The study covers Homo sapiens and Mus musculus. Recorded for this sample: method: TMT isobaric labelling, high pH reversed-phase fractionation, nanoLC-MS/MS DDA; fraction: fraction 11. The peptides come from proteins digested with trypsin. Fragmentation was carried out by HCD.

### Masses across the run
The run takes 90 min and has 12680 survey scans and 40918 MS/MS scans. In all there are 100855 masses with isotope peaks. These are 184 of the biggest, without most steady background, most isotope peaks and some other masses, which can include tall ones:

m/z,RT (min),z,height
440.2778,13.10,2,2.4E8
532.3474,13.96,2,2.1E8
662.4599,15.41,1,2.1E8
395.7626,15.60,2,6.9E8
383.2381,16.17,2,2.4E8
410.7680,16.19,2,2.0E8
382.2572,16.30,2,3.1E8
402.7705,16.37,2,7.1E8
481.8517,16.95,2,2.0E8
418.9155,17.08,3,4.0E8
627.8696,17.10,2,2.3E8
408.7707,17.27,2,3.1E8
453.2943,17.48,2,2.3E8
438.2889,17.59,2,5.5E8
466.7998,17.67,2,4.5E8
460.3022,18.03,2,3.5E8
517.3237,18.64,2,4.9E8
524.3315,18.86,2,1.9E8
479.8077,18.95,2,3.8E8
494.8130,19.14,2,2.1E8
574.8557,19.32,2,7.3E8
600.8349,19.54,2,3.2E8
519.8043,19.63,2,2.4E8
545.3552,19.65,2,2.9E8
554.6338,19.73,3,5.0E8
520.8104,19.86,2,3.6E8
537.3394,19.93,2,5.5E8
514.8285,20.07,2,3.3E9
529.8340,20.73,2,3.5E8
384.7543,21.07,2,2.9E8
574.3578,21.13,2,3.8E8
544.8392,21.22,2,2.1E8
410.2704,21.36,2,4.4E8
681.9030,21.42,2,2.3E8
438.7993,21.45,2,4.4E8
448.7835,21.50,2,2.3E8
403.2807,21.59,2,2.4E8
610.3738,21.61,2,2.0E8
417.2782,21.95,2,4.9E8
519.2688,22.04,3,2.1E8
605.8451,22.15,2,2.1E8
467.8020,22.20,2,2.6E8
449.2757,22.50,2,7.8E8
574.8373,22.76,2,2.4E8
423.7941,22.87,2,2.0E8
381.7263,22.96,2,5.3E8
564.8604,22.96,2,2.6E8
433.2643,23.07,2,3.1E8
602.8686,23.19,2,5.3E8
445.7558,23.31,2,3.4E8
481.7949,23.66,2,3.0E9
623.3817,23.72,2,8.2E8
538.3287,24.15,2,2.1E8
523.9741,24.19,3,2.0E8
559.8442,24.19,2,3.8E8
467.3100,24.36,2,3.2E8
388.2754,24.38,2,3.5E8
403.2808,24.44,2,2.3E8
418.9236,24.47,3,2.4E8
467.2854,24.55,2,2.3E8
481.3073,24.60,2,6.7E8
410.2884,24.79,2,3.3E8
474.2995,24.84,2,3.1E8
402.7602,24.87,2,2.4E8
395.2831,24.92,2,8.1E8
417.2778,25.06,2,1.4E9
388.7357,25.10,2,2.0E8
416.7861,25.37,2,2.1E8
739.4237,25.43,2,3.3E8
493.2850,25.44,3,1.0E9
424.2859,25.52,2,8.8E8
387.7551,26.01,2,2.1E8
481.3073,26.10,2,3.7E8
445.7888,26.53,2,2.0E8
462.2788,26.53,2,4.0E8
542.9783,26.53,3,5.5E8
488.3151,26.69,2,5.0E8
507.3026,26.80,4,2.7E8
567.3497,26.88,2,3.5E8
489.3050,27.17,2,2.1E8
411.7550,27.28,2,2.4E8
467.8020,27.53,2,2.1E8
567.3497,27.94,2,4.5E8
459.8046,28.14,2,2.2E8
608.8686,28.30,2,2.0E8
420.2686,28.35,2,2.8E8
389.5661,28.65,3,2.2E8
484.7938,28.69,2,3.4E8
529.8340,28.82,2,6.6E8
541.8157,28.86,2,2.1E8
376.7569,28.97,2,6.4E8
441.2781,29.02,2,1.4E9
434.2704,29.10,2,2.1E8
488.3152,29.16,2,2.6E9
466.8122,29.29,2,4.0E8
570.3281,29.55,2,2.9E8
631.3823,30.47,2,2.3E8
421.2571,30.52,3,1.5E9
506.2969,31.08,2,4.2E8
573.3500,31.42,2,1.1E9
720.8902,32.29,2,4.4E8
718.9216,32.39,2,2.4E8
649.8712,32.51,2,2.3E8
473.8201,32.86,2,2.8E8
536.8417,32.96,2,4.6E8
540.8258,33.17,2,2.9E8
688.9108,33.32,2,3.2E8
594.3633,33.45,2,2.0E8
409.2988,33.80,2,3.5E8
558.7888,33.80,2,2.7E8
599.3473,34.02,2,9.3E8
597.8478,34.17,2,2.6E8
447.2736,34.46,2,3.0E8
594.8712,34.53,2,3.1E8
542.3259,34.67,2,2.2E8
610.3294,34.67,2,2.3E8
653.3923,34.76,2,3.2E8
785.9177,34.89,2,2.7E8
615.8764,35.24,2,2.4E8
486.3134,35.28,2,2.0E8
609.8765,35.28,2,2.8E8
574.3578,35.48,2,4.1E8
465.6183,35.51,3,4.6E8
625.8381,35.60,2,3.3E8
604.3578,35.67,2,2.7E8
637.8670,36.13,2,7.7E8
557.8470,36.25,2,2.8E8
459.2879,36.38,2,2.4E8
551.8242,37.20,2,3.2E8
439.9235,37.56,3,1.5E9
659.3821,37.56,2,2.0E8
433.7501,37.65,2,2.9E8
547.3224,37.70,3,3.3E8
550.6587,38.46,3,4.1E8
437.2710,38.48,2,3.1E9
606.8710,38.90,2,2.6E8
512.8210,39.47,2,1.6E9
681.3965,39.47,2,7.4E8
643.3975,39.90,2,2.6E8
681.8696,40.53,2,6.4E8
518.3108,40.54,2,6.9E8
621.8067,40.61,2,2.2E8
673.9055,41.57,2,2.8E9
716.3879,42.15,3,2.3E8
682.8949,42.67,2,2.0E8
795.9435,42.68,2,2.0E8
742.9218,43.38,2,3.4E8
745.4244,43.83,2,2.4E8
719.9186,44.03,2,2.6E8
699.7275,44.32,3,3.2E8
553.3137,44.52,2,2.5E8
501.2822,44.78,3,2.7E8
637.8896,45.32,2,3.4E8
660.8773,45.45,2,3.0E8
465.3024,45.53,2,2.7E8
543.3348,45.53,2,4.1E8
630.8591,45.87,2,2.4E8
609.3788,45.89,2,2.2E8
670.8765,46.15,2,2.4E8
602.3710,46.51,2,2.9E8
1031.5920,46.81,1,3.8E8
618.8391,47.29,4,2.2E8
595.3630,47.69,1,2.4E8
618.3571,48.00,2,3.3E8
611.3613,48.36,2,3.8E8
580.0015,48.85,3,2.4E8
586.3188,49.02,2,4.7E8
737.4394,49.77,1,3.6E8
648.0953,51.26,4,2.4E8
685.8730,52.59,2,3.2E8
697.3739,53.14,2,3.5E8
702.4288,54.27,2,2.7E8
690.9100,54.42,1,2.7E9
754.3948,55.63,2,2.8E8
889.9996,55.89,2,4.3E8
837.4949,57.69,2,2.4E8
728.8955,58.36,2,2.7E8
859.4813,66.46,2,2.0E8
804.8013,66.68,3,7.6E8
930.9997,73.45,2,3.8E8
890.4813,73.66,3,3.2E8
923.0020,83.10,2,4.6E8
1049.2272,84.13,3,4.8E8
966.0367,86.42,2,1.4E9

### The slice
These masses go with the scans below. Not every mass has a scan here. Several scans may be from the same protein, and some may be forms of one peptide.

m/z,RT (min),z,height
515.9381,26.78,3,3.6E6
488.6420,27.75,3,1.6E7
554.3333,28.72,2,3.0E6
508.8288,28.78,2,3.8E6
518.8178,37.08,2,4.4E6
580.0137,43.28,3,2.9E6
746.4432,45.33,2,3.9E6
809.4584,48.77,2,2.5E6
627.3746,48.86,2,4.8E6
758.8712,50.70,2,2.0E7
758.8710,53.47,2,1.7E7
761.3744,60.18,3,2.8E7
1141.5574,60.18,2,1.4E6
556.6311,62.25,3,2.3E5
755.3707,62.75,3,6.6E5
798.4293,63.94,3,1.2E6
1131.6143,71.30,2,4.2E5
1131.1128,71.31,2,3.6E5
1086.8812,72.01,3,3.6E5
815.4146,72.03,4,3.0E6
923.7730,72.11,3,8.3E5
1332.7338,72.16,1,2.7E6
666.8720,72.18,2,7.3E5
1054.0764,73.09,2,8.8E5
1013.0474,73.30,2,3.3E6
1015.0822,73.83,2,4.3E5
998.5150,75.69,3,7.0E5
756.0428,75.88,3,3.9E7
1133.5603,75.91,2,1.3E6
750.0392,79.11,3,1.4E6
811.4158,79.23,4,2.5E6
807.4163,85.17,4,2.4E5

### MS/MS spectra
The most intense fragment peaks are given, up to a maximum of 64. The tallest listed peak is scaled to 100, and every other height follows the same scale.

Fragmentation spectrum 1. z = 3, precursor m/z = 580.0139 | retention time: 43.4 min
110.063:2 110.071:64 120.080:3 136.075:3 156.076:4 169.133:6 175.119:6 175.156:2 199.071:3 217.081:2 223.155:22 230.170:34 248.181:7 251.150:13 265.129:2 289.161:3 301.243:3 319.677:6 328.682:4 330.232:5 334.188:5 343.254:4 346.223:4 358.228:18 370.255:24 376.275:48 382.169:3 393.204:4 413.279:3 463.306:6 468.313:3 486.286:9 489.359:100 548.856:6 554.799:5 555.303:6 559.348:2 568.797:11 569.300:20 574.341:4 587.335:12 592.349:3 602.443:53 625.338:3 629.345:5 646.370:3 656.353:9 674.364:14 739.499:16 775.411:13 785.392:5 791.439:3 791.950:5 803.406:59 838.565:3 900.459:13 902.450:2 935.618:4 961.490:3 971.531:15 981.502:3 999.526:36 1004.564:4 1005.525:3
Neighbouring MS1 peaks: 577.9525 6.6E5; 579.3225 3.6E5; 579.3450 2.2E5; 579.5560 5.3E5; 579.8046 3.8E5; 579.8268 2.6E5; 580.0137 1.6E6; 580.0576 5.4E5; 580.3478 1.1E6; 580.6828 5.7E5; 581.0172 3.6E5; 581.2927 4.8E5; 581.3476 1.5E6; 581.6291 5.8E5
Candidates: {"(tmt)-QQTSEPVHILK(tmt)": "99%"}
Source protein: E3 ubiquitin-protein ligase MYCBP2 (Mycbp2, Q7TPH6)
Explained peaks: 376.275 is y1, 489.359 is y2, 602.443 is y3, 739.499 is y4, 370.255 is y4^2+, 838.565 is y5, 935.618 is y6, 468.313 is y6^2+, 358.228 is b1, 486.286 is b2, 587.335 is b3, 674.364 is b4, 803.406 is b5, 900.459 is b6, 999.526 is b7, 568.797 is b8^2+, 625.338 is b9^2+, 656.353 is b4-H2O, 785.392 is b5-H2O, 330.232 is a1, 646.370 is a4, 775.411 is a5, 971.531 is a7, 574.341 is precursor-NH3^3+, 199.071 is internal SE-H2O, 217.081 is internal SE, 223.155 is internal HI-CO, 251.150 is internal HI, 334.188 is internal PVH, 110.071 is immonium H, 230.170 is tag ion

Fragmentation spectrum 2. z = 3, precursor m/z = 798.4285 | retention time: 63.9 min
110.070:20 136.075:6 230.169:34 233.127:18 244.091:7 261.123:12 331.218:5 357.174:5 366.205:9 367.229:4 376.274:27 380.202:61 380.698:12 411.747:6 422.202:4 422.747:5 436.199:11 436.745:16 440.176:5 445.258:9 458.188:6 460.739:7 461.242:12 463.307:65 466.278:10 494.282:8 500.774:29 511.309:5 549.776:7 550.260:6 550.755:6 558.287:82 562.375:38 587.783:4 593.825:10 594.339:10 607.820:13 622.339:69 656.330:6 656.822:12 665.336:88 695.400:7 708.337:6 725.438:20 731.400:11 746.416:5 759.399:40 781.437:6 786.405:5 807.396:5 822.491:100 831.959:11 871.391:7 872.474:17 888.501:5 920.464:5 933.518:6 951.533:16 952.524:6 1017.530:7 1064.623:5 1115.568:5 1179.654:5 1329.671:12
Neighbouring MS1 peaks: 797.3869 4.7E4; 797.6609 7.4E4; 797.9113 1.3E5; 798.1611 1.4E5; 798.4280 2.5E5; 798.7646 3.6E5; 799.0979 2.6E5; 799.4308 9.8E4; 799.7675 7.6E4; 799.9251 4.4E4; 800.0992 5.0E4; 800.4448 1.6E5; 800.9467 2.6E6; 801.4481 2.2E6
Candidates: {"(tmt)-TYQHLQDVDIEPYVSK(tmt)": "99%"}
Source protein: C-Jun-amino-terminal kinase-interacting protein 4 (Spag9, Q58A65)
Explained peaks: 376.274 is y1, 463.307 is y2, 562.375 is y3, 725.438 is y4, 822.491 is y5, 411.747 is y5^2+, 951.533 is y6, 1064.623 is y7, 1179.654 is y8, 331.218 is b1, 494.282 is b2, 622.339 is b3, 759.399 is b4, 380.202 is b4^2+, 872.474 is b5, 436.745 is b5^2+, 500.774 is b6^2+, 1115.568 is b7, 558.287 is b7^2+, 607.820 is b8^2+, 1329.671 is b9, 665.336 is b9^2+, 786.405 is b11^2+, 933.518 is y6-H2O, 549.776 is b7-NH3^2+, 656.330 is b9-H2O^2+, 656.822 is b9-NH3^2+, 594.339 is a3, 731.400 is a4, 233.127 is internal PY-CO, 244.091 is internal QD, 261.123 is internal PY, 357.174 is internal LQD, 458.188 is internal QDVD, 110.070 is immonium H, 136.075 is immonium Y, 230.169 is tag ion

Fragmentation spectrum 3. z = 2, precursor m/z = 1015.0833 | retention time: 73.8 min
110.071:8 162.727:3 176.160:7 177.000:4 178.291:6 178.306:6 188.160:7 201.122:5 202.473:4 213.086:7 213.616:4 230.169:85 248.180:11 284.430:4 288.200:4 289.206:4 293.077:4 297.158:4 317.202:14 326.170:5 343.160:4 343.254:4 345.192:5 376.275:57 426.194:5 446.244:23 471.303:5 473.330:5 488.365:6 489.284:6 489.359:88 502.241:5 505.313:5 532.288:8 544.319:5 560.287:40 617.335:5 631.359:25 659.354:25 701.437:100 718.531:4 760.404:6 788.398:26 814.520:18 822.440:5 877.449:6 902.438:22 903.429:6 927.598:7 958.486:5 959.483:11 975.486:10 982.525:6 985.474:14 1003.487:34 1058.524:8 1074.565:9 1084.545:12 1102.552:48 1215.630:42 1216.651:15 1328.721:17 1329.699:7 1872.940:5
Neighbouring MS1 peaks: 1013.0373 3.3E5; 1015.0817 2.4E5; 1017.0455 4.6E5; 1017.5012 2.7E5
Candidates: {"(tmt)-SENVENTVIIPDIK(tmt)": "99%"}
Source protein: E3 ubiquitin-protein ligase MYCBP2 (Mycbp2, Q7TPH6)
Explained peaks: 376.275 is y1, 489.359 is y2, 701.437 is y4, 814.520 is y5, 927.598 is y6, 317.202 is b1, 446.244 is b2, 560.287 is b3, 659.354 is b4, 788.398 is b5, 902.438 is b6, 1003.487 is b7, 1102.552 is b8, 1215.630 is b9, 1328.721 is b10, 985.474 is b7-H2O, 1084.545 is b8-H2O, 289.206 is a1, 532.288 is a3, 631.359 is a4, 760.404 is a5, 975.486 is a7, 1074.565 is a8, 201.122 is internal TV, 213.086 is internal PD, 326.170 is internal IPD, 343.160 is internal ENV, 230.169 is tag ion

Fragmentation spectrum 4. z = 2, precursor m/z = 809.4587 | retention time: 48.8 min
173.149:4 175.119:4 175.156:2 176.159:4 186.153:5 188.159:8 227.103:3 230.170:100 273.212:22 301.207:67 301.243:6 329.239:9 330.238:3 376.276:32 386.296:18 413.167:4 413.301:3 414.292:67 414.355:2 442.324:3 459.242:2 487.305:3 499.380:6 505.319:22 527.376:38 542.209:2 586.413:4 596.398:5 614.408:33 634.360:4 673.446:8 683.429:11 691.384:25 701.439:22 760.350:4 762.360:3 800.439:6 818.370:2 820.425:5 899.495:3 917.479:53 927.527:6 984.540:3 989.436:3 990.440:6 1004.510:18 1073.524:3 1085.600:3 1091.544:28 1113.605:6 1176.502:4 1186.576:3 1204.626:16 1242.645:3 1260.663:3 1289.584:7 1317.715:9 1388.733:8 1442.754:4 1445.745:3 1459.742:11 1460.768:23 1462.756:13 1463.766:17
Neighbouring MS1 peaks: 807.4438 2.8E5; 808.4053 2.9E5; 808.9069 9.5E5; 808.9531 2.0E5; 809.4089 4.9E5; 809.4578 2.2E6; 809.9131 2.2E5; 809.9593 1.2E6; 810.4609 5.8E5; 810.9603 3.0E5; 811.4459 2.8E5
Candidates: {"(tmt)-ALLSSPEGEEK(tmt)": "99%"}
Source protein: E3 ubiquitin-protein ligase MYCBP2 (Mycbp2, Q7TPH6)
Explained peaks: 376.276 is y1, 505.319 is y2, 634.360 is y3, 691.384 is y4, 820.425 is y5, 917.479 is y6, 459.242 is y6^2+, 1004.510 is y7, 1091.544 is y8, 1204.626 is y9, 1317.715 is y10, 301.207 is b1, 414.292 is b2, 527.376 is b3, 614.408 is b4, 701.439 is b5, 927.527 is b7, 1113.605 is b9, 1242.645 is b10, 487.305 is y2-H2O, 1073.524 is y8-H2O, 596.398 is b4-H2O, 683.429 is b5-H2O, 273.212 is a1, 386.296 is a2, 499.380 is a3, 586.413 is a4, 673.446 is a5, 1085.600 is a9, 227.103 is internal PE, 413.167 is internal PEGE, 542.209 is internal PEGEE, 230.170 is tag ion

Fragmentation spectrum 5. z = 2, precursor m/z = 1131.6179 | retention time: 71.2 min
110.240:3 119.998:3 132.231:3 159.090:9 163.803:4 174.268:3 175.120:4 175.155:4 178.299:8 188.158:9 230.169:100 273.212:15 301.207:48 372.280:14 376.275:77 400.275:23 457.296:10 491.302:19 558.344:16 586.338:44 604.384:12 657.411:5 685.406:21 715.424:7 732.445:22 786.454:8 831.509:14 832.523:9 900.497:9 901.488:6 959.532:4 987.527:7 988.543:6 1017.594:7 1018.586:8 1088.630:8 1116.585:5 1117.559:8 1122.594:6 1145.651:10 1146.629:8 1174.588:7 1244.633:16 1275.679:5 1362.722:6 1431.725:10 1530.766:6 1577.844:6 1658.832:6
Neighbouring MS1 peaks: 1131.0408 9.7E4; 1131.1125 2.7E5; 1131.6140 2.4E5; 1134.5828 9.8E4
Candidates: {"(tmt)-AVGEVTNSEGAWVQLDK(tmt) picked at isotope +1": "99%"}
Source protein: E3 ubiquitin-protein ligase MYCBP2 (Mycbp2, Q7TPH6)
Explained peaks: 376.275 is y1, 491.302 is y2, 604.384 is y3, 732.445 is y4, 831.509 is y5, 1017.594 is y6, 1088.630 is y7, 1145.651 is y8, 301.207 is b1, 400.275 is b2, 457.296 is b3, 586.338 is b4, 685.406 is b5, 786.454 is b6, 900.497 is b7, 987.527 is b8, 1116.585 is b9, 1244.633 is b11, 715.424 is y4-NH3, 273.212 is a1, 372.280 is a2, 558.344 is a4, 657.411 is a5, 959.532 is a8, 1122.594 is precursor-NH3^2+, 159.090 is immonium W, 230.169 is tag ion

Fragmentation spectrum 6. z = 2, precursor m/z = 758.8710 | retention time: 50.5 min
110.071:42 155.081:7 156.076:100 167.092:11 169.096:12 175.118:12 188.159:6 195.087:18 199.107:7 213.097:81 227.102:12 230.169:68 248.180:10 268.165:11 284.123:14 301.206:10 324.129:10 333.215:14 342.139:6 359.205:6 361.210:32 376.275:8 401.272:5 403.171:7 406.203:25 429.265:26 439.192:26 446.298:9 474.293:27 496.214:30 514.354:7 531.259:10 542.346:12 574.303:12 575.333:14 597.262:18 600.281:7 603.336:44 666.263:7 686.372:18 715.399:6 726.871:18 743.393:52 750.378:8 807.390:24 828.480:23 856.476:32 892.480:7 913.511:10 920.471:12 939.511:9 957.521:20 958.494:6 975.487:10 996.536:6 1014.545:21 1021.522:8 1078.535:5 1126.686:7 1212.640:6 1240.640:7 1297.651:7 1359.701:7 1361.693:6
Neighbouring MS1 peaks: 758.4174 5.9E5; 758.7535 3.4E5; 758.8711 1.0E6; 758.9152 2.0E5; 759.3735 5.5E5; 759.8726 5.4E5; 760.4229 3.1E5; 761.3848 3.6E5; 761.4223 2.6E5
Candidates: {"(tmt)-MLEM(ox)GITGPEGH": "99%"}
Source protein: Dihydropyrimidinase-related protein 3 (Dpysl3, Q62188)
Explained peaks: 156.076 is y1, 213.097 is y2, 342.139 is y3, 439.192 is y4, 496.214 is y5, 597.262 is y6, 361.210 is b1, 474.293 is b2, 603.336 is b3, 807.390 is b5, 920.471 is b6, 1021.522 is b7, 1078.535 is b8, 195.087 is y2-H2O, 324.129 is y3-H2O, 686.372 is b4-CH4SO, 743.393 is b5-CH4SO, 856.476 is b6-CH4SO, 957.521 is b7-CH4SO, 1014.545 is b8-CH4SO, 1240.640 is b10-CH4SO, 333.215 is a1, 446.298 is a2, 892.480 is a6, 726.871 is precursor-CH4SO^2+, 155.081 is internal GP, 199.107 is internal PE-CO, 227.102 is internal PE, 284.123 is internal GPE, 110.071 is immonium H, 230.169 is tag ion

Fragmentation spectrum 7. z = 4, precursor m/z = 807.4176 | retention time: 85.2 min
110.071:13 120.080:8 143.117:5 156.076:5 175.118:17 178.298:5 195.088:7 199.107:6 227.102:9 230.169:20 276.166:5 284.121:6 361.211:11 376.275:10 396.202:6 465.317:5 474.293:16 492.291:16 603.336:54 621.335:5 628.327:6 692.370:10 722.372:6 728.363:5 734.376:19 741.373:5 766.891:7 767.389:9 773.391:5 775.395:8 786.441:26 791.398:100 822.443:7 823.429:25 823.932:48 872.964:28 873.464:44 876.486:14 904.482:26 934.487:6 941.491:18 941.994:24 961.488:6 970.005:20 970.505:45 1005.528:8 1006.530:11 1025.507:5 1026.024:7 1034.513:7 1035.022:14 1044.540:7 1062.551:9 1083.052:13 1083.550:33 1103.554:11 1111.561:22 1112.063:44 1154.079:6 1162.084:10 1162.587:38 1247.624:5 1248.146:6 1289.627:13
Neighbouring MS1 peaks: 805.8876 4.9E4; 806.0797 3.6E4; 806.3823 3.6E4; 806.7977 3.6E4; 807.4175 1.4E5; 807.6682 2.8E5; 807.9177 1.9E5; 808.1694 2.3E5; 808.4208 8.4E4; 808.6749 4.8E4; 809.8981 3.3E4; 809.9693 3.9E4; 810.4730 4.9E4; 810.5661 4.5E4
Relative to scan 6, the neutral mass is about 1709.91 Da heavier. The peaks in common include that scan's b1, b2 and b3.
Candidates: {"(tmt)-MLEMGITGPEGHVLSRPEELEAEAVFR": "99%"}
Source protein: Dihydropyrimidinase-related protein 3 (Dpysl3, Q62188)
Explained peaks: 175.118 is y1, 492.291 is y4, 621.335 is y5, 692.370 is y6, 1289.627 is y11, 766.891 is y13^2+, 823.429 is y14^2+, 872.964 is y15^2+, 941.491 is y16^2+, 970.005 is y17^2+, 1083.052 is y19^2+, 722.372 is y19^3+, 1111.561 is y20^2+, 741.373 is y20^3+, 1162.084 is y21^2+, 361.211 is b1, 474.293 is b2, 603.336 is b3, 734.376 is b4, 791.398 is b5, 904.482 is b6, 1005.528 is b7, 1062.551 is b8, 961.488 is y17-NH3^2+, 773.391 is b5-H2O, 1044.540 is b8-H2O, 876.486 is a6, 195.088 is internal GH, 199.107 is internal PE-CO, 227.102 is internal PE, 284.121 is internal GPE, 110.071 is immonium H, 120.080 is immonium F, 230.169 is tag ion, 767.389 is y13^2+ isotope, 823.932 is y14^2+ isotope, 873.464 is y15^2+ isotope, 941.994 is y16^2+ isotope, 970.505 is y17^2+ isotope, 1083.550 is y19^2+ isotope, 1112.063 is y20^2+ isotope

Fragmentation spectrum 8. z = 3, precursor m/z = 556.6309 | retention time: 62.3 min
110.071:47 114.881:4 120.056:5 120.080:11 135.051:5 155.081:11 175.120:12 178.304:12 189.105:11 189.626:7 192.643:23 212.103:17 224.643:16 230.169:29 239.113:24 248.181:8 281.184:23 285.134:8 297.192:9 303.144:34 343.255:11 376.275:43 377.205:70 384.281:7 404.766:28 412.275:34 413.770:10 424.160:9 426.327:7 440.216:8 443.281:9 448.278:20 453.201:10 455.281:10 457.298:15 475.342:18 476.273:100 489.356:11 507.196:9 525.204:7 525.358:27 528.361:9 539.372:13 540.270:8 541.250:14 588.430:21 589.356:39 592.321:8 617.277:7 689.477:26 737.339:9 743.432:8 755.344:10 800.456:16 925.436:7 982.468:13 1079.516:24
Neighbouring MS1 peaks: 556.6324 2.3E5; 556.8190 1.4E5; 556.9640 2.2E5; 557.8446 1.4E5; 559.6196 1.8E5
Candidates: {"(tmt)-M(ox)VIPGGIDVHTHF": "99%"}
Source protein: Dihydropyrimidinase-related protein 3 (Dpysl3, Q62188)
Explained peaks: 303.144 is y2, 541.250 is y4, 755.344 is y6, 925.436 is y8, 982.468 is y9, 1079.516 is y10, 540.270 is y10^2+, 377.205 is b1, 476.273 is b2, 589.356 is b3, 743.432 is b5, 800.456 is b6, 285.134 is y2-H2O, 737.339 is y6-H2O, 412.275 is b2-CH4SO, 525.358 is b3-CH4SO, 448.278 is a2, 155.081 is internal PG, 212.103 is internal PGG, 239.113 is internal HT, 110.071 is immonium H, 120.080 is immonium F, 230.169 is tag ion

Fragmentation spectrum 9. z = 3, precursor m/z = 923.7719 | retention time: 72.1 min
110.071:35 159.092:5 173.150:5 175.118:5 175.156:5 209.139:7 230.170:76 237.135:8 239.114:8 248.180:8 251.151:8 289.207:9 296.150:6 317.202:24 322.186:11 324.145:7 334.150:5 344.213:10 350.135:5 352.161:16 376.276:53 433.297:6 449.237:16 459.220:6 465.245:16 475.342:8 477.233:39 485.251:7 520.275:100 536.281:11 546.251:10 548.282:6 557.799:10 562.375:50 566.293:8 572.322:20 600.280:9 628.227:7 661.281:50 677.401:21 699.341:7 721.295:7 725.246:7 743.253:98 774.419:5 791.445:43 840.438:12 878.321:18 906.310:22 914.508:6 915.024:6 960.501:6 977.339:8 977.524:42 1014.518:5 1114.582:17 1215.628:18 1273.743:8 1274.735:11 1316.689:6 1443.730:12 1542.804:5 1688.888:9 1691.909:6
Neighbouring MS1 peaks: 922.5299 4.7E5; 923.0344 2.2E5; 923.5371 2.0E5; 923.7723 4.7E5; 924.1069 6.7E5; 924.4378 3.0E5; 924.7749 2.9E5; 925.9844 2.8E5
Candidates: {"(tmt)-SC(cam)C(triox)DYALHVDITHWNDSVK(tmt)": "90%"}
Source protein: Dihydropyrimidinase-related protein 3 (Dpysl3, Q62188)
Explained peaks: 376.276 is y1, 475.342 is y2, 562.375 is y3, 677.401 is y4, 791.445 is y5, 977.524 is y6, 1114.582 is y7, 557.799 is y7^2+, 1215.628 is y8, 1443.730 is y10, 1542.804 is y11, 840.438 is y12^2+, 317.202 is b1, 477.233 is b2, 628.227 is b3, 743.253 is b4, 906.310 is b5, 721.295 is b10^2+, 774.419 is y5-NH3, 960.501 is y6-NH3, 459.220 is b2-H2O, 725.246 is b4-H2O, 289.207 is a1, 449.237 is a2, 878.321 is a5, 209.139 is internal HV-CO, 237.135 is internal HV, 239.114 is internal TH, 251.151 is internal LH, 296.150 is internal HW-CO, 322.186 is internal ALH, 324.145 is internal HW, 350.135 is internal DYA, 352.161 is internal HVD, 465.245 is internal LHVD, 485.251 is internal YALH, 110.071 is immonium H, 159.092 is immonium W, 230.170 is tag ion

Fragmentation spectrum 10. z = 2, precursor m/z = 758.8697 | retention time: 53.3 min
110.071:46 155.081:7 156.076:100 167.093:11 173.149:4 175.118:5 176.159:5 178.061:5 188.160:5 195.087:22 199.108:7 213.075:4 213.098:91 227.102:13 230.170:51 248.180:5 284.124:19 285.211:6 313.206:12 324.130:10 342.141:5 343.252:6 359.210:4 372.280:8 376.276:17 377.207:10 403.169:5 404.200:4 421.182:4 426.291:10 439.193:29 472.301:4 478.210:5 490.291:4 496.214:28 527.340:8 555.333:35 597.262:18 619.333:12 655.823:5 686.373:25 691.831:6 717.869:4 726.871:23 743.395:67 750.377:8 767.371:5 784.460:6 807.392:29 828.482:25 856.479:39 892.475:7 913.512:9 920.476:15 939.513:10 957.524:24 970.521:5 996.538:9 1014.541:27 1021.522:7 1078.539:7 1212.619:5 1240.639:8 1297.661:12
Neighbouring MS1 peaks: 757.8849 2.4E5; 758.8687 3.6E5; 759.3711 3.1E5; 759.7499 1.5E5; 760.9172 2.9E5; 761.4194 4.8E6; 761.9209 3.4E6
The same precursor as scan 6, but 3 min later. A modification may sit on another residue here, which would move the fragments between the two sites. The peaks in common include scan 6's b7, b8, y1, y2, y3, y4, y5 and y6.
Candidates: {"(tmt)-M(ox)LEMGITGPEGH": "99%"}
Source protein: Dihydropyrimidinase-related protein 3 (Dpysl3, Q62188)
Explained peaks: 156.076 is y1, 213.098 is y2, 342.141 is y3, 439.193 is y4, 496.214 is y5, 597.262 is y6, 767.371 is y8, 377.207 is b1, 490.291 is b2, 619.333 is b3, 750.377 is b4, 807.392 is b5, 920.476 is b6, 1021.522 is b7, 1078.539 is b8, 195.087 is y2-H2O, 324.130 is y3-H2O, 421.182 is y4-H2O, 478.210 is y5-H2O, 426.291 is b2-CH4SO, 555.333 is b3-CH4SO, 686.373 is b4-CH4SO, 743.395 is b5-CH4SO, 856.479 is b6-CH4SO, 957.524 is b7-CH4SO, 1240.639 is b10-CH4SO, 1297.661 is b11-CH4SO, 726.871 is precursor-CH4SO^2+, 155.081 is internal GP, 199.108 is internal PE-CO, 227.102 is internal PE, 284.124 is internal GPE, 110.071 is immonium H, 230.170 is tag ion

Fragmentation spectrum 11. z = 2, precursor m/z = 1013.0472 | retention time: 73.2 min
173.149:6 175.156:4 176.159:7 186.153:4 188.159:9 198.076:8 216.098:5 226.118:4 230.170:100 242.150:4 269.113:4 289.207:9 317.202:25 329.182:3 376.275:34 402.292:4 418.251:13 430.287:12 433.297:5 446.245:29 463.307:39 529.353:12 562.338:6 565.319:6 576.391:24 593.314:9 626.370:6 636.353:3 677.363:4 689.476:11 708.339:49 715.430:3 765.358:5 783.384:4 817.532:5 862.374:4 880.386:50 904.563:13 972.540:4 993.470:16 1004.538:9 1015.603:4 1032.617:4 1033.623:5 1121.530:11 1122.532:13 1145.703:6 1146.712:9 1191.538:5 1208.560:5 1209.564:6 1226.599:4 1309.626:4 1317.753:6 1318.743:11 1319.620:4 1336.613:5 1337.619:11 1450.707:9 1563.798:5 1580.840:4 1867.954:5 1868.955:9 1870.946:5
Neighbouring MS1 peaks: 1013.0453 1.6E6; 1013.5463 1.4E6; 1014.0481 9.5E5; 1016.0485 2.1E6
Candidates: {"(tmt)-SEFDGDLQSQLLSK(tmt)": "99%"}
Source protein: E3 ubiquitin-protein ligase MYCBP2 (Mycbp2, Q7TPH6)
Explained peaks: 376.275 is y1, 463.307 is y2, 576.391 is y3, 689.476 is y4, 817.532 is y5, 904.563 is y6, 1032.617 is y7, 1145.703 is y8, 1317.753 is y10, 317.202 is b1, 446.245 is b2, 593.314 is b3, 708.339 is b4, 765.358 is b5, 880.386 is b6, 993.470 is b7, 1121.530 is b8, 1208.560 is b9, 1336.613 is b10, 1015.603 is y7-NH3, 862.374 is b6-H2O, 1191.538 is b9-NH3, 289.207 is a1, 418.251 is a2, 565.319 is a3, 1004.538 is precursor-NH3^2+, 216.098 is internal QS, 242.150 is internal LQ, 329.182 is internal LQS, 230.170 is tag ion, 1033.623 is y7 isotope, 1122.532 is b8 isotope, 1209.564 is b9 isotope

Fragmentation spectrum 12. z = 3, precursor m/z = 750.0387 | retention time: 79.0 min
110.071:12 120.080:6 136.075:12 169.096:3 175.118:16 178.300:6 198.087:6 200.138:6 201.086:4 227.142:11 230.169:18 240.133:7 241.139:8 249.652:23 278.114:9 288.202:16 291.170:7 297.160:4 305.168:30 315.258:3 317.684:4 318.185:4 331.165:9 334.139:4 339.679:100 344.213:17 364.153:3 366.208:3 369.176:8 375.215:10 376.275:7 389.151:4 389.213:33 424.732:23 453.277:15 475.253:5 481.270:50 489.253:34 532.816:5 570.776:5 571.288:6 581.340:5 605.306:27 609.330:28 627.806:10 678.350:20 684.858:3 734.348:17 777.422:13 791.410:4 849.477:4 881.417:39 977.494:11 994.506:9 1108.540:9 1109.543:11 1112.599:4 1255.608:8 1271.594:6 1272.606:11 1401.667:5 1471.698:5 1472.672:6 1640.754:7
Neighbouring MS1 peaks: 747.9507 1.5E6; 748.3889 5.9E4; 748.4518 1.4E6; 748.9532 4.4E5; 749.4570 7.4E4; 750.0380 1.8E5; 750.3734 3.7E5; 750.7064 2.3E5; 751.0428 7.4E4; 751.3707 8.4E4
Candidates: {"(tmt)-NHQS(-h2o)VAEYNIFEGMELR": "90%"}
Source protein: Dihydropyrimidinase-related protein 3 (Dpysl3, Q62188)
Explained peaks: 175.118 is y1, 288.202 is y2, 605.306 is y5, 734.348 is y6, 881.417 is y7, 994.506 is y8, 1108.540 is y9, 1271.594 is y10, 344.213 is b1, 481.270 is b2, 241.139 is b2^2+, 609.330 is b3, 305.168 is b3^2+, 678.350 is b4, 339.679 is b4^2+, 777.422 is b5, 389.213 is b5^2+, 424.732 is b6^2+, 977.494 is b7, 489.253 is b7^2+, 627.806 is b9^2+, 331.165 is b4-NH3^2+, 453.277 is a2, 581.340 is a3, 169.096 is internal S(-h2o)V, 198.087 is internal QS(-h2o), 201.086 is internal AE, 240.133 is internal S(-h2o)VA, 278.114 is internal YN, 334.139 is internal FEG, 369.176 is internal S(-h2o)VAE, 110.071 is immonium H, 120.080 is immonium F, 136.075 is immonium Y, 230.169 is tag ion, 1109.543 is y9 isotope

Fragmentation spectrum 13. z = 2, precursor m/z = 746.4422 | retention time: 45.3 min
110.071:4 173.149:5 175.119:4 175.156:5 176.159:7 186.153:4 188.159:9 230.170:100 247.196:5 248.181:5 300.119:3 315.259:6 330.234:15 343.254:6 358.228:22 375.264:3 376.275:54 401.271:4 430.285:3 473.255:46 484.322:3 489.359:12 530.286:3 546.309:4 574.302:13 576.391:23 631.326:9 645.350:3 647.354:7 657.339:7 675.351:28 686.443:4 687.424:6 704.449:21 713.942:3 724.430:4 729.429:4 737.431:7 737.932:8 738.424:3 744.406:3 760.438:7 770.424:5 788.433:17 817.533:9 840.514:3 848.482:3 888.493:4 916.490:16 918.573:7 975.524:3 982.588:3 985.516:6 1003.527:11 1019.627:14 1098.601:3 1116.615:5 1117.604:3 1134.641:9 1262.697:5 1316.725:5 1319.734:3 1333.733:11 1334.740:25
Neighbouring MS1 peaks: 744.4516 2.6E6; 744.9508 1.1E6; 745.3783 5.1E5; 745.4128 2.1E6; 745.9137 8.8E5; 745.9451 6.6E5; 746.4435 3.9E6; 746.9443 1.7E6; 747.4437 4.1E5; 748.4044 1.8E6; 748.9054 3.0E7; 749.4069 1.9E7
Candidates: {"(tmt)-QDTTIQSLK(tmt)": "99%"}
Source protein: Myomegalin (Pde4dip, Q80YT7)
Explained peaks: 376.275 is y1, 489.359 is y2, 576.391 is y3, 704.449 is y4, 817.533 is y5, 918.573 is y6, 1019.627 is y7, 358.228 is b1, 473.255 is b2, 574.302 is b3, 675.351 is b4, 788.433 is b5, 916.490 is b6, 1003.527 is b7, 1116.615 is b8, 686.443 is y4-H2O, 687.424 is y4-NH3, 657.339 is b4-H2O, 770.424 is b5-H2O, 985.516 is b7-H2O, 1098.601 is b8-H2O, 330.234 is a1, 546.309 is a3, 647.354 is a4, 760.438 is a5, 888.493 is a6, 975.524 is a7, 737.431 is precursor-H2O^2+, 737.932 is precursor-NH3^2+, 230.170 is tag ion

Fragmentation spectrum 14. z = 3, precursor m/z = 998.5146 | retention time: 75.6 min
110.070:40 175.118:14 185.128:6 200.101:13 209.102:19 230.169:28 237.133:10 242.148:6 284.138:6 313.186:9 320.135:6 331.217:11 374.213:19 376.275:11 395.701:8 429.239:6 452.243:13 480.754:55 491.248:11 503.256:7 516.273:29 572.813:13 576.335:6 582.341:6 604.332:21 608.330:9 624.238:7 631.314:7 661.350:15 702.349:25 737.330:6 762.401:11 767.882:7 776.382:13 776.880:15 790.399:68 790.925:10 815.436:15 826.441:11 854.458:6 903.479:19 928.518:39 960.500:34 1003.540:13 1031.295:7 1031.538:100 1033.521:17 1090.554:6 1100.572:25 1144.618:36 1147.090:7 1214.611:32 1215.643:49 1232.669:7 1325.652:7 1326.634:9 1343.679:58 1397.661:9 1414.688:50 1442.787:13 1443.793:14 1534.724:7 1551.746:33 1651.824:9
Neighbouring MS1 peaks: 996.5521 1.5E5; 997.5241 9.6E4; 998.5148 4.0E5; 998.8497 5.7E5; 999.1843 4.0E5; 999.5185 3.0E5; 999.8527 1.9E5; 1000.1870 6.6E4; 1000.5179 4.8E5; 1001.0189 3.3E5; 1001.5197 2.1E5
Candidates: {"(tmt)-TC(cam)LGELGAIAQVHAENGDIIAQEQAR": "99%"}
Source protein: Dihydropyrimidinase-related protein 3 (Dpysl3, Q62188)
Explained peaks: 175.118 is y1, 374.213 is y3, 503.256 is y4, 631.314 is y5, 702.349 is y6, 815.436 is y7, 928.518 is y8, 1100.572 is y10, 1214.611 is y11, 1414.688 is y13, 1551.746 is y14, 776.382 is y14^2+, 331.217 is b1, 491.248 is b2, 604.332 is b3, 661.350 is b4, 790.399 is b5, 903.479 is b6, 960.500 is b7, 1031.538 is b8, 1144.618 is b9, 1442.787 is b12, 1033.521 is b18^2+, 1325.652 is y12-H2O, 1326.634 is y12-NH3, 1397.661 is y13-NH3, 1534.724 is y14-NH3, 576.335 is a3, 762.401 is a5, 1003.540 is a8, 185.128 is internal AI, 200.101 is internal AQ, 209.102 is internal HA, 237.133 is internal VH, 242.148 is internal LGA, 313.186 is internal IAQ, 110.070 is immonium H, 230.169 is tag ion, 776.880 is y14^2+ isotope, 1443.793 is b12 isotope

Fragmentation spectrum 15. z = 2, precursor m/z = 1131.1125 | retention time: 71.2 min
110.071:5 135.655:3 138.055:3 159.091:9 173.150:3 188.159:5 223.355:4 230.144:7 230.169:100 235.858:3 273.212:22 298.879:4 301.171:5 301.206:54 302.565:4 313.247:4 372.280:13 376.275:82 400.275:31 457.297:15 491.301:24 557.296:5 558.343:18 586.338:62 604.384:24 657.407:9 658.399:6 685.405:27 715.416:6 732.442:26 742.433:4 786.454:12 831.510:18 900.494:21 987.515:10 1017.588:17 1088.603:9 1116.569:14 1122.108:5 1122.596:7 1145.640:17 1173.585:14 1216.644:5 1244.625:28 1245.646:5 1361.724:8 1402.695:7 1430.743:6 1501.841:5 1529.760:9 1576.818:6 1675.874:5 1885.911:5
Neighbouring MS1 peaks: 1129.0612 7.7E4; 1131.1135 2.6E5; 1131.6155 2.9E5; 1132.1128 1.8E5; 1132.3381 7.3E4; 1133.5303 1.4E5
Candidates: {"(tmt)-AVGEVTNSEGAWVQLDK(tmt)": "99%"}
Source protein: E3 ubiquitin-protein ligase MYCBP2 (Mycbp2, Q7TPH6)
Explained peaks: 376.275 is y1, 491.301 is y2, 604.384 is y3, 732.442 is y4, 831.510 is y5, 1017.588 is y6, 1145.640 is y8, 1361.724 is y10, 1576.818 is y12, 1675.874 is y13, 301.206 is b1, 400.275 is b2, 457.297 is b3, 586.338 is b4, 685.405 is b5, 786.454 is b6, 900.494 is b7, 1116.569 is b9, 1173.585 is b10, 1244.625 is b11, 1529.760 is b13, 715.416 is y4-NH3, 273.212 is a1, 372.280 is a2, 558.343 is a4, 657.407 is a5, 1122.108 is precursor-H2O^2+, 1122.596 is precursor-NH3^2+, 159.091 is immonium W, 230.169 is tag ion

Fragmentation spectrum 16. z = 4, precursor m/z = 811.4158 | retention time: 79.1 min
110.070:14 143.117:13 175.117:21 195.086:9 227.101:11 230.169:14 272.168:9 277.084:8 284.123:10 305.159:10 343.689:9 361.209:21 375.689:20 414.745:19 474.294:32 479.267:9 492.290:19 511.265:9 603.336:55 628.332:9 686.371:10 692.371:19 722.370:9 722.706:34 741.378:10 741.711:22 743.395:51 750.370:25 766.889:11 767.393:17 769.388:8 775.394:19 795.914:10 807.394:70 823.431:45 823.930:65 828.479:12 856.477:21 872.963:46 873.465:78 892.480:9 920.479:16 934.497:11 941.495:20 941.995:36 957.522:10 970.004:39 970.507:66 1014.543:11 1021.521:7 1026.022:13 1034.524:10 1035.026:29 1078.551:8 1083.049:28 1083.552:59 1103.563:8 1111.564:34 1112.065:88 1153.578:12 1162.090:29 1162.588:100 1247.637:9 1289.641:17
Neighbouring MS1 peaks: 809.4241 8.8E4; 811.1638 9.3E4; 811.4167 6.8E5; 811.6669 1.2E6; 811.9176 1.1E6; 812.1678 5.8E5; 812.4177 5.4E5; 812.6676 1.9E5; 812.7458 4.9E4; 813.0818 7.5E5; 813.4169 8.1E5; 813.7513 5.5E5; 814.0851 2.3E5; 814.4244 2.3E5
Against scan 7, this peptide measures about 15.99 Da heavier. Shared peaks include that scan's y15^2+, y16^2+, y17^2+, y19^2+, y19^3+, y20^2+, y20^3+ and y21^2+. Shifted by that mass: that scan's b4 to 750.370, b5 to 807.394, b6 to 920.479, b7 to 1021.521, b8 to 1078.551.
Candidates: {"(tmt)-MLEM(ox)GITGPEGHVLSRPEELEAEAVFR": "99%"}
Source protein: Dihydropyrimidinase-related protein 3 (Dpysl3, Q62188)
Explained peaks: 175.117 is y1, 492.290 is y4, 692.371 is y6, 934.497 is y8, 1289.641 is y11, 766.889 is y13^2+, 823.431 is y14^2+, 872.963 is y15^2+, 941.495 is y16^2+, 970.004 is y17^2+, 1034.524 is y18^2+, 1083.049 is y19^2+, 722.370 is y19^3+, 1111.564 is y20^2+, 741.378 is y20^3+, 1162.090 is y21^2+, 361.209 is b1, 474.294 is b2, 603.336 is b3, 750.370 is b4, 807.394 is b5, 920.479 is b6, 1021.521 is b7, 1078.551 is b8, 1026.022 is b17^2+, 305.159 is y2-NH3, 1153.578 is y21-NH3^2+, 686.371 is b4-CH4SO, 743.395 is b5-CH4SO, 856.477 is b6-CH4SO, 957.522 is b7-CH4SO, 1014.543 is b8-CH4SO, 892.480 is a6, 195.086 is internal GH, 227.101 is internal PE, 277.084 is internal EM(ox), 284.123 is internal GPE, 110.070 is immonium H, 230.169 is tag ion, 741.711 is y20^3+ isotope, 767.393 is y13^2+ isotope, 823.930 is y14^2+ isotope, 873.465 is y15^2+ isotope, 941.995 is y16^2+ isotope, 970.507 is y17^2+ isotope, 1083.552 is y19^2+ isotope, 1112.065 is y20^2+ isotope

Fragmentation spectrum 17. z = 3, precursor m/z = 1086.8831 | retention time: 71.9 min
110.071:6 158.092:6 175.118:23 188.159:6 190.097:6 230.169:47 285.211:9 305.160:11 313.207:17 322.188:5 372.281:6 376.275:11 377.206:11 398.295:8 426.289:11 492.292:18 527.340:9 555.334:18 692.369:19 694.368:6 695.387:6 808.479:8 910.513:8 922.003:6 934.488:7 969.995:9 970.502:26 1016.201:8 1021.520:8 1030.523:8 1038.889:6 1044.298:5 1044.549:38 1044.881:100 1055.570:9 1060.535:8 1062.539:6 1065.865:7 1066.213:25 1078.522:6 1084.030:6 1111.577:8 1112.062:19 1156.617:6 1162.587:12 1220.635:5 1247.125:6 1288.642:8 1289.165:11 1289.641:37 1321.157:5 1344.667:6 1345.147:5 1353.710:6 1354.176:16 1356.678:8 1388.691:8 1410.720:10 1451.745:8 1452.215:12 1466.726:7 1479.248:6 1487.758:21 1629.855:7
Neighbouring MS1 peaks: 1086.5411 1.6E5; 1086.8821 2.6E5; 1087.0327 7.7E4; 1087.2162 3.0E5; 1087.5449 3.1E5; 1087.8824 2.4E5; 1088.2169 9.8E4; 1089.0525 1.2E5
Compared with scan 16, the neutral mass is about 15.99 Da heavier. Shared peaks include that scan's y1, y4, y6, y8, y11, y17^2+ and y20^2+. Shifted by that mass: that scan's b1 to 377.206.
Candidates: {"(tmt)-M(ox)LEM(ox)GITGPEGHVLSRPEELEAEAVFR": "90%"}
Source protein: Dihydropyrimidinase-related protein 3 (Dpysl3, Q62188)
Explained peaks: 175.118 is y1, 322.188 is y2, 492.292 is y4, 692.369 is y6, 934.488 is y8, 1289.641 is y11, 969.995 is y17^2+, 1111.577 is y20^2+, 1247.125 is y23^2+, 377.206 is b1, 158.092 is y1-NH3, 305.160 is y2-NH3, 426.289 is b2-CH4SO, 555.334 is b3-CH4SO, 110.071 is immonium H, 230.169 is tag ion

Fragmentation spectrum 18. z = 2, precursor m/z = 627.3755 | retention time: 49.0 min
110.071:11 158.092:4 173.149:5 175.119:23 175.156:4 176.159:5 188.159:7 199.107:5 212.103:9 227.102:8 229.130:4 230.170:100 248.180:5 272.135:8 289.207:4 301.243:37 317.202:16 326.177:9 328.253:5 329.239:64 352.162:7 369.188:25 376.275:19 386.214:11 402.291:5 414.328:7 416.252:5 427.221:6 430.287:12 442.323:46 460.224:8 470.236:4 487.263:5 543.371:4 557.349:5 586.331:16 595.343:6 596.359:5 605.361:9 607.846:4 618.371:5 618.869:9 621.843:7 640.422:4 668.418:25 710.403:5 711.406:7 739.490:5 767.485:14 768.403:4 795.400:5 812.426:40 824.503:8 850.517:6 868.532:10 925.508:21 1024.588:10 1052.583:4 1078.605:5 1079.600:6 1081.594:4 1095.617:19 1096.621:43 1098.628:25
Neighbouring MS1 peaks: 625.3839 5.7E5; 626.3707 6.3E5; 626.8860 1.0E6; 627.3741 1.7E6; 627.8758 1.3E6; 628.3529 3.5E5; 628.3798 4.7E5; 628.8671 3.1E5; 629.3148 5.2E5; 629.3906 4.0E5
Candidates: {"(tmt)-VLPEVTPNR": "99%"}
Source protein: E3 ubiquitin-protein ligase MYCBP2 (Mycbp2, Q7TPH6)
Explained peaks: 175.119 is y1, 386.214 is y3, 487.263 is y4, 586.331 is y5, 812.426 is y7, 925.508 is y8, 329.239 is b1, 442.323 is b2, 668.418 is b4, 767.485 is b5, 868.532 is b6, 158.092 is y1-NH3, 272.135 is y2-NH3, 369.188 is y3-NH3, 470.236 is y4-NH3, 795.400 is y7-NH3, 850.517 is b6-H2O, 301.243 is a1, 414.328 is a2, 640.422 is a4, 739.490 is a5, 618.371 is precursor-H2O^2+, 199.107 is internal TP, 212.103 is internal PN, 227.102 is internal PE, 427.221 is internal PEVT, 230.170 is tag ion

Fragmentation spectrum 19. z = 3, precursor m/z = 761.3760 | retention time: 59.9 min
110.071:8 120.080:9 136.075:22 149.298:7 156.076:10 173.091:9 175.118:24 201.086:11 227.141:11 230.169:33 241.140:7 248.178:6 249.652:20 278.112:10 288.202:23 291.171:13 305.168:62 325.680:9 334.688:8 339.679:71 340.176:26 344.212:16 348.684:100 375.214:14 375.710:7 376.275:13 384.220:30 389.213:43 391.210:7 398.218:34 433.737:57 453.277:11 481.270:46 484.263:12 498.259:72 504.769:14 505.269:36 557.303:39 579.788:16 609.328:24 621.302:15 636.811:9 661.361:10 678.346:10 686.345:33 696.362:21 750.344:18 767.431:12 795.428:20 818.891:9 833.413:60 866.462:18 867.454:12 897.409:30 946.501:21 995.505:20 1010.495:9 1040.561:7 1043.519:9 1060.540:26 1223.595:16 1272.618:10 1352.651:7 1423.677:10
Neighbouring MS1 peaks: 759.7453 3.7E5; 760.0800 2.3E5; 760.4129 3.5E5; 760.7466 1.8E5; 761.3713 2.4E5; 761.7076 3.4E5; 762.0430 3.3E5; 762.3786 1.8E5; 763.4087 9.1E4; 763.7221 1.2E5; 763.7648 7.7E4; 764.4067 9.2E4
Compared with scan 12, this peptide measures about 34.01 Da heavier. Recurring here: scan 12's b1, b2, b2^2+, b3, b3^2+, y1 and y2.
Candidates: {"(tmt)-NHQSVAEYNIFEGM(ox)ELR": "99%"}
Source protein: Dihydropyrimidinase-related protein 3 (Dpysl3, Q62188)
Explained peaks: 175.118 is y1, 288.202 is y2, 621.302 is y5, 750.344 is y6, 897.409 is y7, 1010.495 is y8, 344.212 is b1, 481.270 is b2, 241.140 is b2^2+, 609.328 is b3, 305.168 is b3^2+, 696.362 is b4, 348.684 is b4^2+, 795.428 is b5, 398.218 is b5^2+, 866.462 is b6, 433.737 is b6^2+, 995.505 is b7, 498.259 is b7^2+, 579.788 is b8^2+, 1272.618 is b9, 636.811 is b9^2+, 557.303 is y5-CH4SO, 686.345 is y6-CH4SO, 833.413 is y7-CH4SO, 946.501 is y8-CH4SO, 1060.540 is y9-CH4SO, 1223.595 is y10-CH4SO, 1352.651 is y11-CH4SO, 1423.677 is y12-CH4SO, 678.346 is b4-H2O, 339.679 is b4-H2O^2+, 389.213 is b5-H2O^2+, 453.277 is a2, 767.431 is a5, 173.091 is internal AE-CO, 201.086 is internal AE, 278.112 is internal YN, 110.071 is immonium H, 120.080 is immonium F, 136.075 is immonium Y, 230.169 is tag ion

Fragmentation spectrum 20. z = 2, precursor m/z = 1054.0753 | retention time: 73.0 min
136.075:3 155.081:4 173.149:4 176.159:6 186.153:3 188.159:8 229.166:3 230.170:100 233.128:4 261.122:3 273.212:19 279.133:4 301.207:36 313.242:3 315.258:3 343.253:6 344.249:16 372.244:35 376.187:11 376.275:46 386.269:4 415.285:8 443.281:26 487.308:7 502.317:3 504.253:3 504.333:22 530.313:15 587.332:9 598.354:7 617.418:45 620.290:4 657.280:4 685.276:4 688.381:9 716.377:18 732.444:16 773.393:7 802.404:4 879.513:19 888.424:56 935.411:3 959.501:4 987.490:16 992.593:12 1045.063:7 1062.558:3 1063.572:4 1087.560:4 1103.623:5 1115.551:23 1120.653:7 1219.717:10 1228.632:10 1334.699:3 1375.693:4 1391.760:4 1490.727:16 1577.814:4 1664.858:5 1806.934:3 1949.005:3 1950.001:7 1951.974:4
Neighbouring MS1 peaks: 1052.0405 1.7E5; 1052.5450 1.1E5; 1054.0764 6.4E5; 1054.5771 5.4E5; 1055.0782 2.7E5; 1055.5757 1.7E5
Candidates: {"(tmt)-AAASGEGDVQLFDLQK(tmt)": "99%"}
Source protein: Cytoplasmic dynein 2 intermediate chain 2 (Dync2i2, Q5U4F6)
Explained peaks: 376.275 is y1, 504.333 is y2, 617.418 is y3, 732.444 is y4, 879.513 is y5, 992.593 is y6, 1120.653 is y7, 1219.717 is y8, 1391.760 is y10, 1577.814 is y12, 1664.858 is y13, 1806.934 is y15, 301.207 is b1, 372.244 is b2, 443.281 is b3, 530.313 is b4, 587.332 is b5, 716.377 is b6, 773.393 is b7, 888.424 is b8, 987.490 is b9, 1115.551 is b10, 1228.632 is b11, 1375.693 is b12, 1490.727 is b13, 487.308 is y2-NH3, 1103.623 is y7-NH3, 273.212 is a1, 344.249 is a2, 415.285 is a3, 502.317 is a4, 688.381 is a6, 959.501 is a9, 1087.560 is a10, 1045.063 is precursor-H2O^2+, 376.187 is internal LFD, 230.170 is tag ion

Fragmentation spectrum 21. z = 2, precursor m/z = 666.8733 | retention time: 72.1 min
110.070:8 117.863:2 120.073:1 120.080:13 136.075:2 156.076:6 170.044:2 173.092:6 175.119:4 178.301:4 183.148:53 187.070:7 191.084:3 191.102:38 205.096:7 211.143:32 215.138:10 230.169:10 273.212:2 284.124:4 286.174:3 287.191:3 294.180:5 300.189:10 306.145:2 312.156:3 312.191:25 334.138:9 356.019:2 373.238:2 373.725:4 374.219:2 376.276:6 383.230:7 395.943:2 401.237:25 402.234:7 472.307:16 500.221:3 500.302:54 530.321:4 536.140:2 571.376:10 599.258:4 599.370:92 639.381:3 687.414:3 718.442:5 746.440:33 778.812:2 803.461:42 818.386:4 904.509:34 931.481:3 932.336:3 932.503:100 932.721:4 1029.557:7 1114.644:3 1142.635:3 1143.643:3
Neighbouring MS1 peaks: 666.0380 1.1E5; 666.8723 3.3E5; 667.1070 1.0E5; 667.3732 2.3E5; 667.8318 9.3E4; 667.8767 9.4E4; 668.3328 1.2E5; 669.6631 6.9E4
Candidates: {"(tmt)-GNVVFGEPITA": "99%"}
Source protein: Dihydropyrimidinase-related protein 3 (Dpysl3, Q62188)
Explained peaks: 191.102 is y2, 287.191 is b1, 401.237 is b2, 500.302 is b3, 599.370 is b4, 746.440 is b5, 803.461 is b6, 932.503 is b7, 1029.557 is b8, 1142.635 is b9, 173.092 is y2-H2O, 286.174 is y3-H2O, 383.230 is y4-H2O, 373.238 is a2, 472.307 is a3, 571.376 is a4, 718.442 is a5, 904.509 is a7, 1114.644 is a9, 183.148 is internal PI-CO, 187.070 is internal GE, 205.096 is internal FG, 211.143 is internal PI, 215.138 is internal IT, 284.124 is internal GEP, 294.180 is internal PIT-H2O, 312.191 is internal PIT, 334.138 is internal FGE, 120.080 is immonium F, 230.169 is tag ion, 1143.643 is b9 isotope

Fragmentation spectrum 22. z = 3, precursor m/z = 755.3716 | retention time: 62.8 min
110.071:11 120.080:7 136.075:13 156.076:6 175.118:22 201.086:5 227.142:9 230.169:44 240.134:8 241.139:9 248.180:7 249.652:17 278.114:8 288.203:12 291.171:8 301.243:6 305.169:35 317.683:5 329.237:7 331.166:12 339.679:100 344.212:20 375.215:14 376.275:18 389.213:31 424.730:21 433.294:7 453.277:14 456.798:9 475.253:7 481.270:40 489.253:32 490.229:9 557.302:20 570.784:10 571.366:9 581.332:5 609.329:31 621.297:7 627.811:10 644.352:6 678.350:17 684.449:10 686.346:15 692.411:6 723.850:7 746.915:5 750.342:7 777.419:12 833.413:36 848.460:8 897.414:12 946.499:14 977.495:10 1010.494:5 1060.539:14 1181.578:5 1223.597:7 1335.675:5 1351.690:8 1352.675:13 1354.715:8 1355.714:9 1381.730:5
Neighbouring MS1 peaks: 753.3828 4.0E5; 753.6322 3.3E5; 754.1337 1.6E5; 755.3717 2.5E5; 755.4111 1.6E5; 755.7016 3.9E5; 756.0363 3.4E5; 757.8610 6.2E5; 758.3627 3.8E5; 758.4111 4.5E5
Compared with scan 12, this peptide measures about 16.00 Da heavier. Shared peaks include that scan's b5, b5^2+, b6^2+, b7, b7^2+, b9^2+, y1 and y2. Shifted by that mass: that scan's y5 to 621.297, y6 to 750.342, y7 to 897.414, y8 to 1010.494.
Candidates: {"(tmt)-NHQS(-h2o)VAEYNIFEGM(ox)ELR": "90%"}
Source protein: Dihydropyrimidinase-related protein 3 (Dpysl3, Q62188)
Explained peaks: 175.118 is y1, 288.203 is y2, 621.297 is y5, 750.342 is y6, 897.414 is y7, 1010.494 is y8, 344.212 is b1, 481.270 is b2, 241.139 is b2^2+, 609.329 is b3, 305.169 is b3^2+, 678.350 is b4, 339.679 is b4^2+, 777.419 is b5, 389.213 is b5^2+, 848.460 is b6, 424.730 is b6^2+, 977.495 is b7, 489.253 is b7^2+, 570.784 is b8^2+, 627.811 is b9^2+, 557.302 is y5-CH4SO, 686.346 is y6-CH4SO, 833.413 is y7-CH4SO, 946.499 is y8-CH4SO, 1060.539 is y9-CH4SO, 1223.597 is y10-CH4SO, 331.166 is b4-NH3^2+, 453.277 is a2, 581.332 is a3, 201.086 is internal AE, 240.134 is internal S(-h2o)VA, 278.114 is internal YN, 110.071 is immonium H, 120.080 is immonium F, 136.075 is immonium Y, 230.169 is tag ion

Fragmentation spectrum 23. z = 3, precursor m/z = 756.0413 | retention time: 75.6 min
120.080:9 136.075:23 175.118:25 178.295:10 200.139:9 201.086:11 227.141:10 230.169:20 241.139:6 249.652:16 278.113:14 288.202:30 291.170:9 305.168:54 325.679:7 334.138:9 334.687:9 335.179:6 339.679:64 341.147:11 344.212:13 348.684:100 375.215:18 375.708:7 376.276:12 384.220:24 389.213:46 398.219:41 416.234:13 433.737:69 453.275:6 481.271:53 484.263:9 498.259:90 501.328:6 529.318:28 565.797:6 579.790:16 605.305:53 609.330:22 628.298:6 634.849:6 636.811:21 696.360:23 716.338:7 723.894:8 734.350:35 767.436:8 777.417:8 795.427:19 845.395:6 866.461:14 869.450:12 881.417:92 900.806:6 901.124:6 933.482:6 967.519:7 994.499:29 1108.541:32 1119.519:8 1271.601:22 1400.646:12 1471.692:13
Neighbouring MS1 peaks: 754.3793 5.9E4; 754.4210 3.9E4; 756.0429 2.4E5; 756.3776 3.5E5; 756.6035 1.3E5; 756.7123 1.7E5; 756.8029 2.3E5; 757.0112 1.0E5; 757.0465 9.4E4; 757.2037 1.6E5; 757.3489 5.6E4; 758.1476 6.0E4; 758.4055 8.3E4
Against scan 19, the neutral mass is about 16.00 Da lighter. The peaks in common include scan 19's b5^2+, b6, b6^2+, b7^2+, b8^2+, b9^2+, y1 and y2. Moved by the same mass: that scan's y5 to 605.305, y6 to 734.350, y7 to 881.417, y8 to 994.499.
Candidates: {"(tmt)-NHQSVAEYNIFEGMELR": "99%"}
Source protein: Dihydropyrimidinase-related protein 3 (Dpysl3, Q62188)
Explained peaks: 175.118 is y1, 288.202 is y2, 605.305 is y5, 734.350 is y6, 881.417 is y7, 994.499 is y8, 1108.541 is y9, 1271.601 is y10, 1400.646 is y11, 1471.692 is y12, 344.212 is b1, 481.271 is b2, 241.139 is b2^2+, 609.330 is b3, 305.168 is b3^2+, 696.360 is b4, 348.684 is b4^2+, 795.427 is b5, 398.219 is b5^2+, 866.461 is b6, 433.737 is b6^2+, 498.259 is b7^2+, 579.790 is b8^2+, 636.811 is b9^2+, 716.338 is y6-H2O, 339.679 is b4-H2O^2+, 777.417 is b5-H2O, 389.213 is b5-H2O^2+, 628.298 is b9-NH3^2+, 453.275 is a2, 767.436 is a5, 201.086 is internal AE, 278.113 is internal YN, 334.138 is internal FEG, 120.080 is immonium F, 136.075 is immonium Y, 230.169 is tag ion

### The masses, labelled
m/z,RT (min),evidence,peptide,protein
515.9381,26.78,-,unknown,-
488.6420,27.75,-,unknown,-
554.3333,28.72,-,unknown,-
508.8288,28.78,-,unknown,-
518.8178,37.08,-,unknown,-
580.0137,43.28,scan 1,(tmt)-QQTSEPVHILK(tmt),Mycbp2
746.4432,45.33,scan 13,(tmt)-QDTTIQSLK(tmt),Pde4dip
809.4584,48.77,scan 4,(tmt)-ALLSSPEGEEK(tmt),Mycbp2
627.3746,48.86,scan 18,(tmt)-VLPEVTPNR,Mycbp2
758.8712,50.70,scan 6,(tmt)-MLEM(ox)GITGPEGH,Dpysl3
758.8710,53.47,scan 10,(tmt)-M(ox)LEMGITGPEGH,Dpysl3
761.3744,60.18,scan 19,(tmt)-NHQSVAEYNIFEGM(ox)ELR,Dpysl3
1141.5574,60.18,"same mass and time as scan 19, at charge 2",(tmt)-NHQSVAEYNIFEGM(ox)ELR,Dpysl3
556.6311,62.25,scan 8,(tmt)-M(ox)VIPGGIDVHTHF,Dpysl3
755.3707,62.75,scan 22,(tmt)-NHQS(-h2o)VAEYNIFEGM(ox)ELR,Dpysl3
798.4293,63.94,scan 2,(tmt)-TYQHLQDVDIEPYVSK(tmt),Spag9
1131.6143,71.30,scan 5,(tmt)-AVGEVTNSEGAWVQLDK(tmt) picked at isotope +1,Mycbp2
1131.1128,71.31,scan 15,(tmt)-AVGEVTNSEGAWVQLDK(tmt),Mycbp2
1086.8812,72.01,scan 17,(tmt)-M(ox)LEM(ox)GITGPEGHVLSRPEELEAEAVFR,Dpysl3
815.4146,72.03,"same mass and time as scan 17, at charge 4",(tmt)-M(ox)LEM(ox)GITGPEGHVLSRPEELEAEAVFR,Dpysl3
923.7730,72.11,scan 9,(tmt)-SC(cam)C(triox)DYALHVDITHWNDSVK(tmt),Dpysl3
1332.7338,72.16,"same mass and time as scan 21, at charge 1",(tmt)-GNVVFGEPITA,Dpysl3
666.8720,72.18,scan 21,(tmt)-GNVVFGEPITA,Dpysl3
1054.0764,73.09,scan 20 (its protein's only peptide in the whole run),(tmt)-AAASGEGDVQLFDLQK(tmt),Dync2i2 (rests on one peptide)
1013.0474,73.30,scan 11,(tmt)-SEFDGDLQSQLLSK(tmt),Mycbp2
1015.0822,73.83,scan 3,(tmt)-SENVENTVIIPDIK(tmt),Mycbp2
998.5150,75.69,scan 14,(tmt)-TC(cam)LGELGAIAQVHAENGDIIAQEQAR,Dpysl3
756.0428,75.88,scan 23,(tmt)-NHQSVAEYNIFEGMELR,Dpysl3
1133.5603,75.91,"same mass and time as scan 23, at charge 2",(tmt)-NHQSVAEYNIFEGMELR,Dpysl3
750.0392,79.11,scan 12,(tmt)-NHQS(-h2o)VAEYNIFEGMELR,Dpysl3
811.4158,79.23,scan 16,(tmt)-MLEM(ox)GITGPEGHVLSRPEELEAEAVFR,Dpysl3
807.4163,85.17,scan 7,(tmt)-MLEMGITGPEGHVLSRPEELEAEAVFR,Dpysl3

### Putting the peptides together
- Scans 1, 3, 4, 5, 11, 15 and 18: 6 peptides of E3 ubiquitin-protein ligase MYCBP2 (Mycbp2, Q7TPH6). These scans cover residues 127-140, 1398-1408, 1882-1895, 2645-2661, 3999-4009 and 4136-4144 of its 4749 residues.
- Scans 6, 7, 8, 9, 10, 12, 14, 16, 17, 19, 21, 22 and 23: 7 peptides of Dihydropyrimidinase-related protein 3 (Dpysl3, Q62188). These scans cover residues 64-76, 131-149, 186-238, 271-281 and 424-440 of its 570 residues.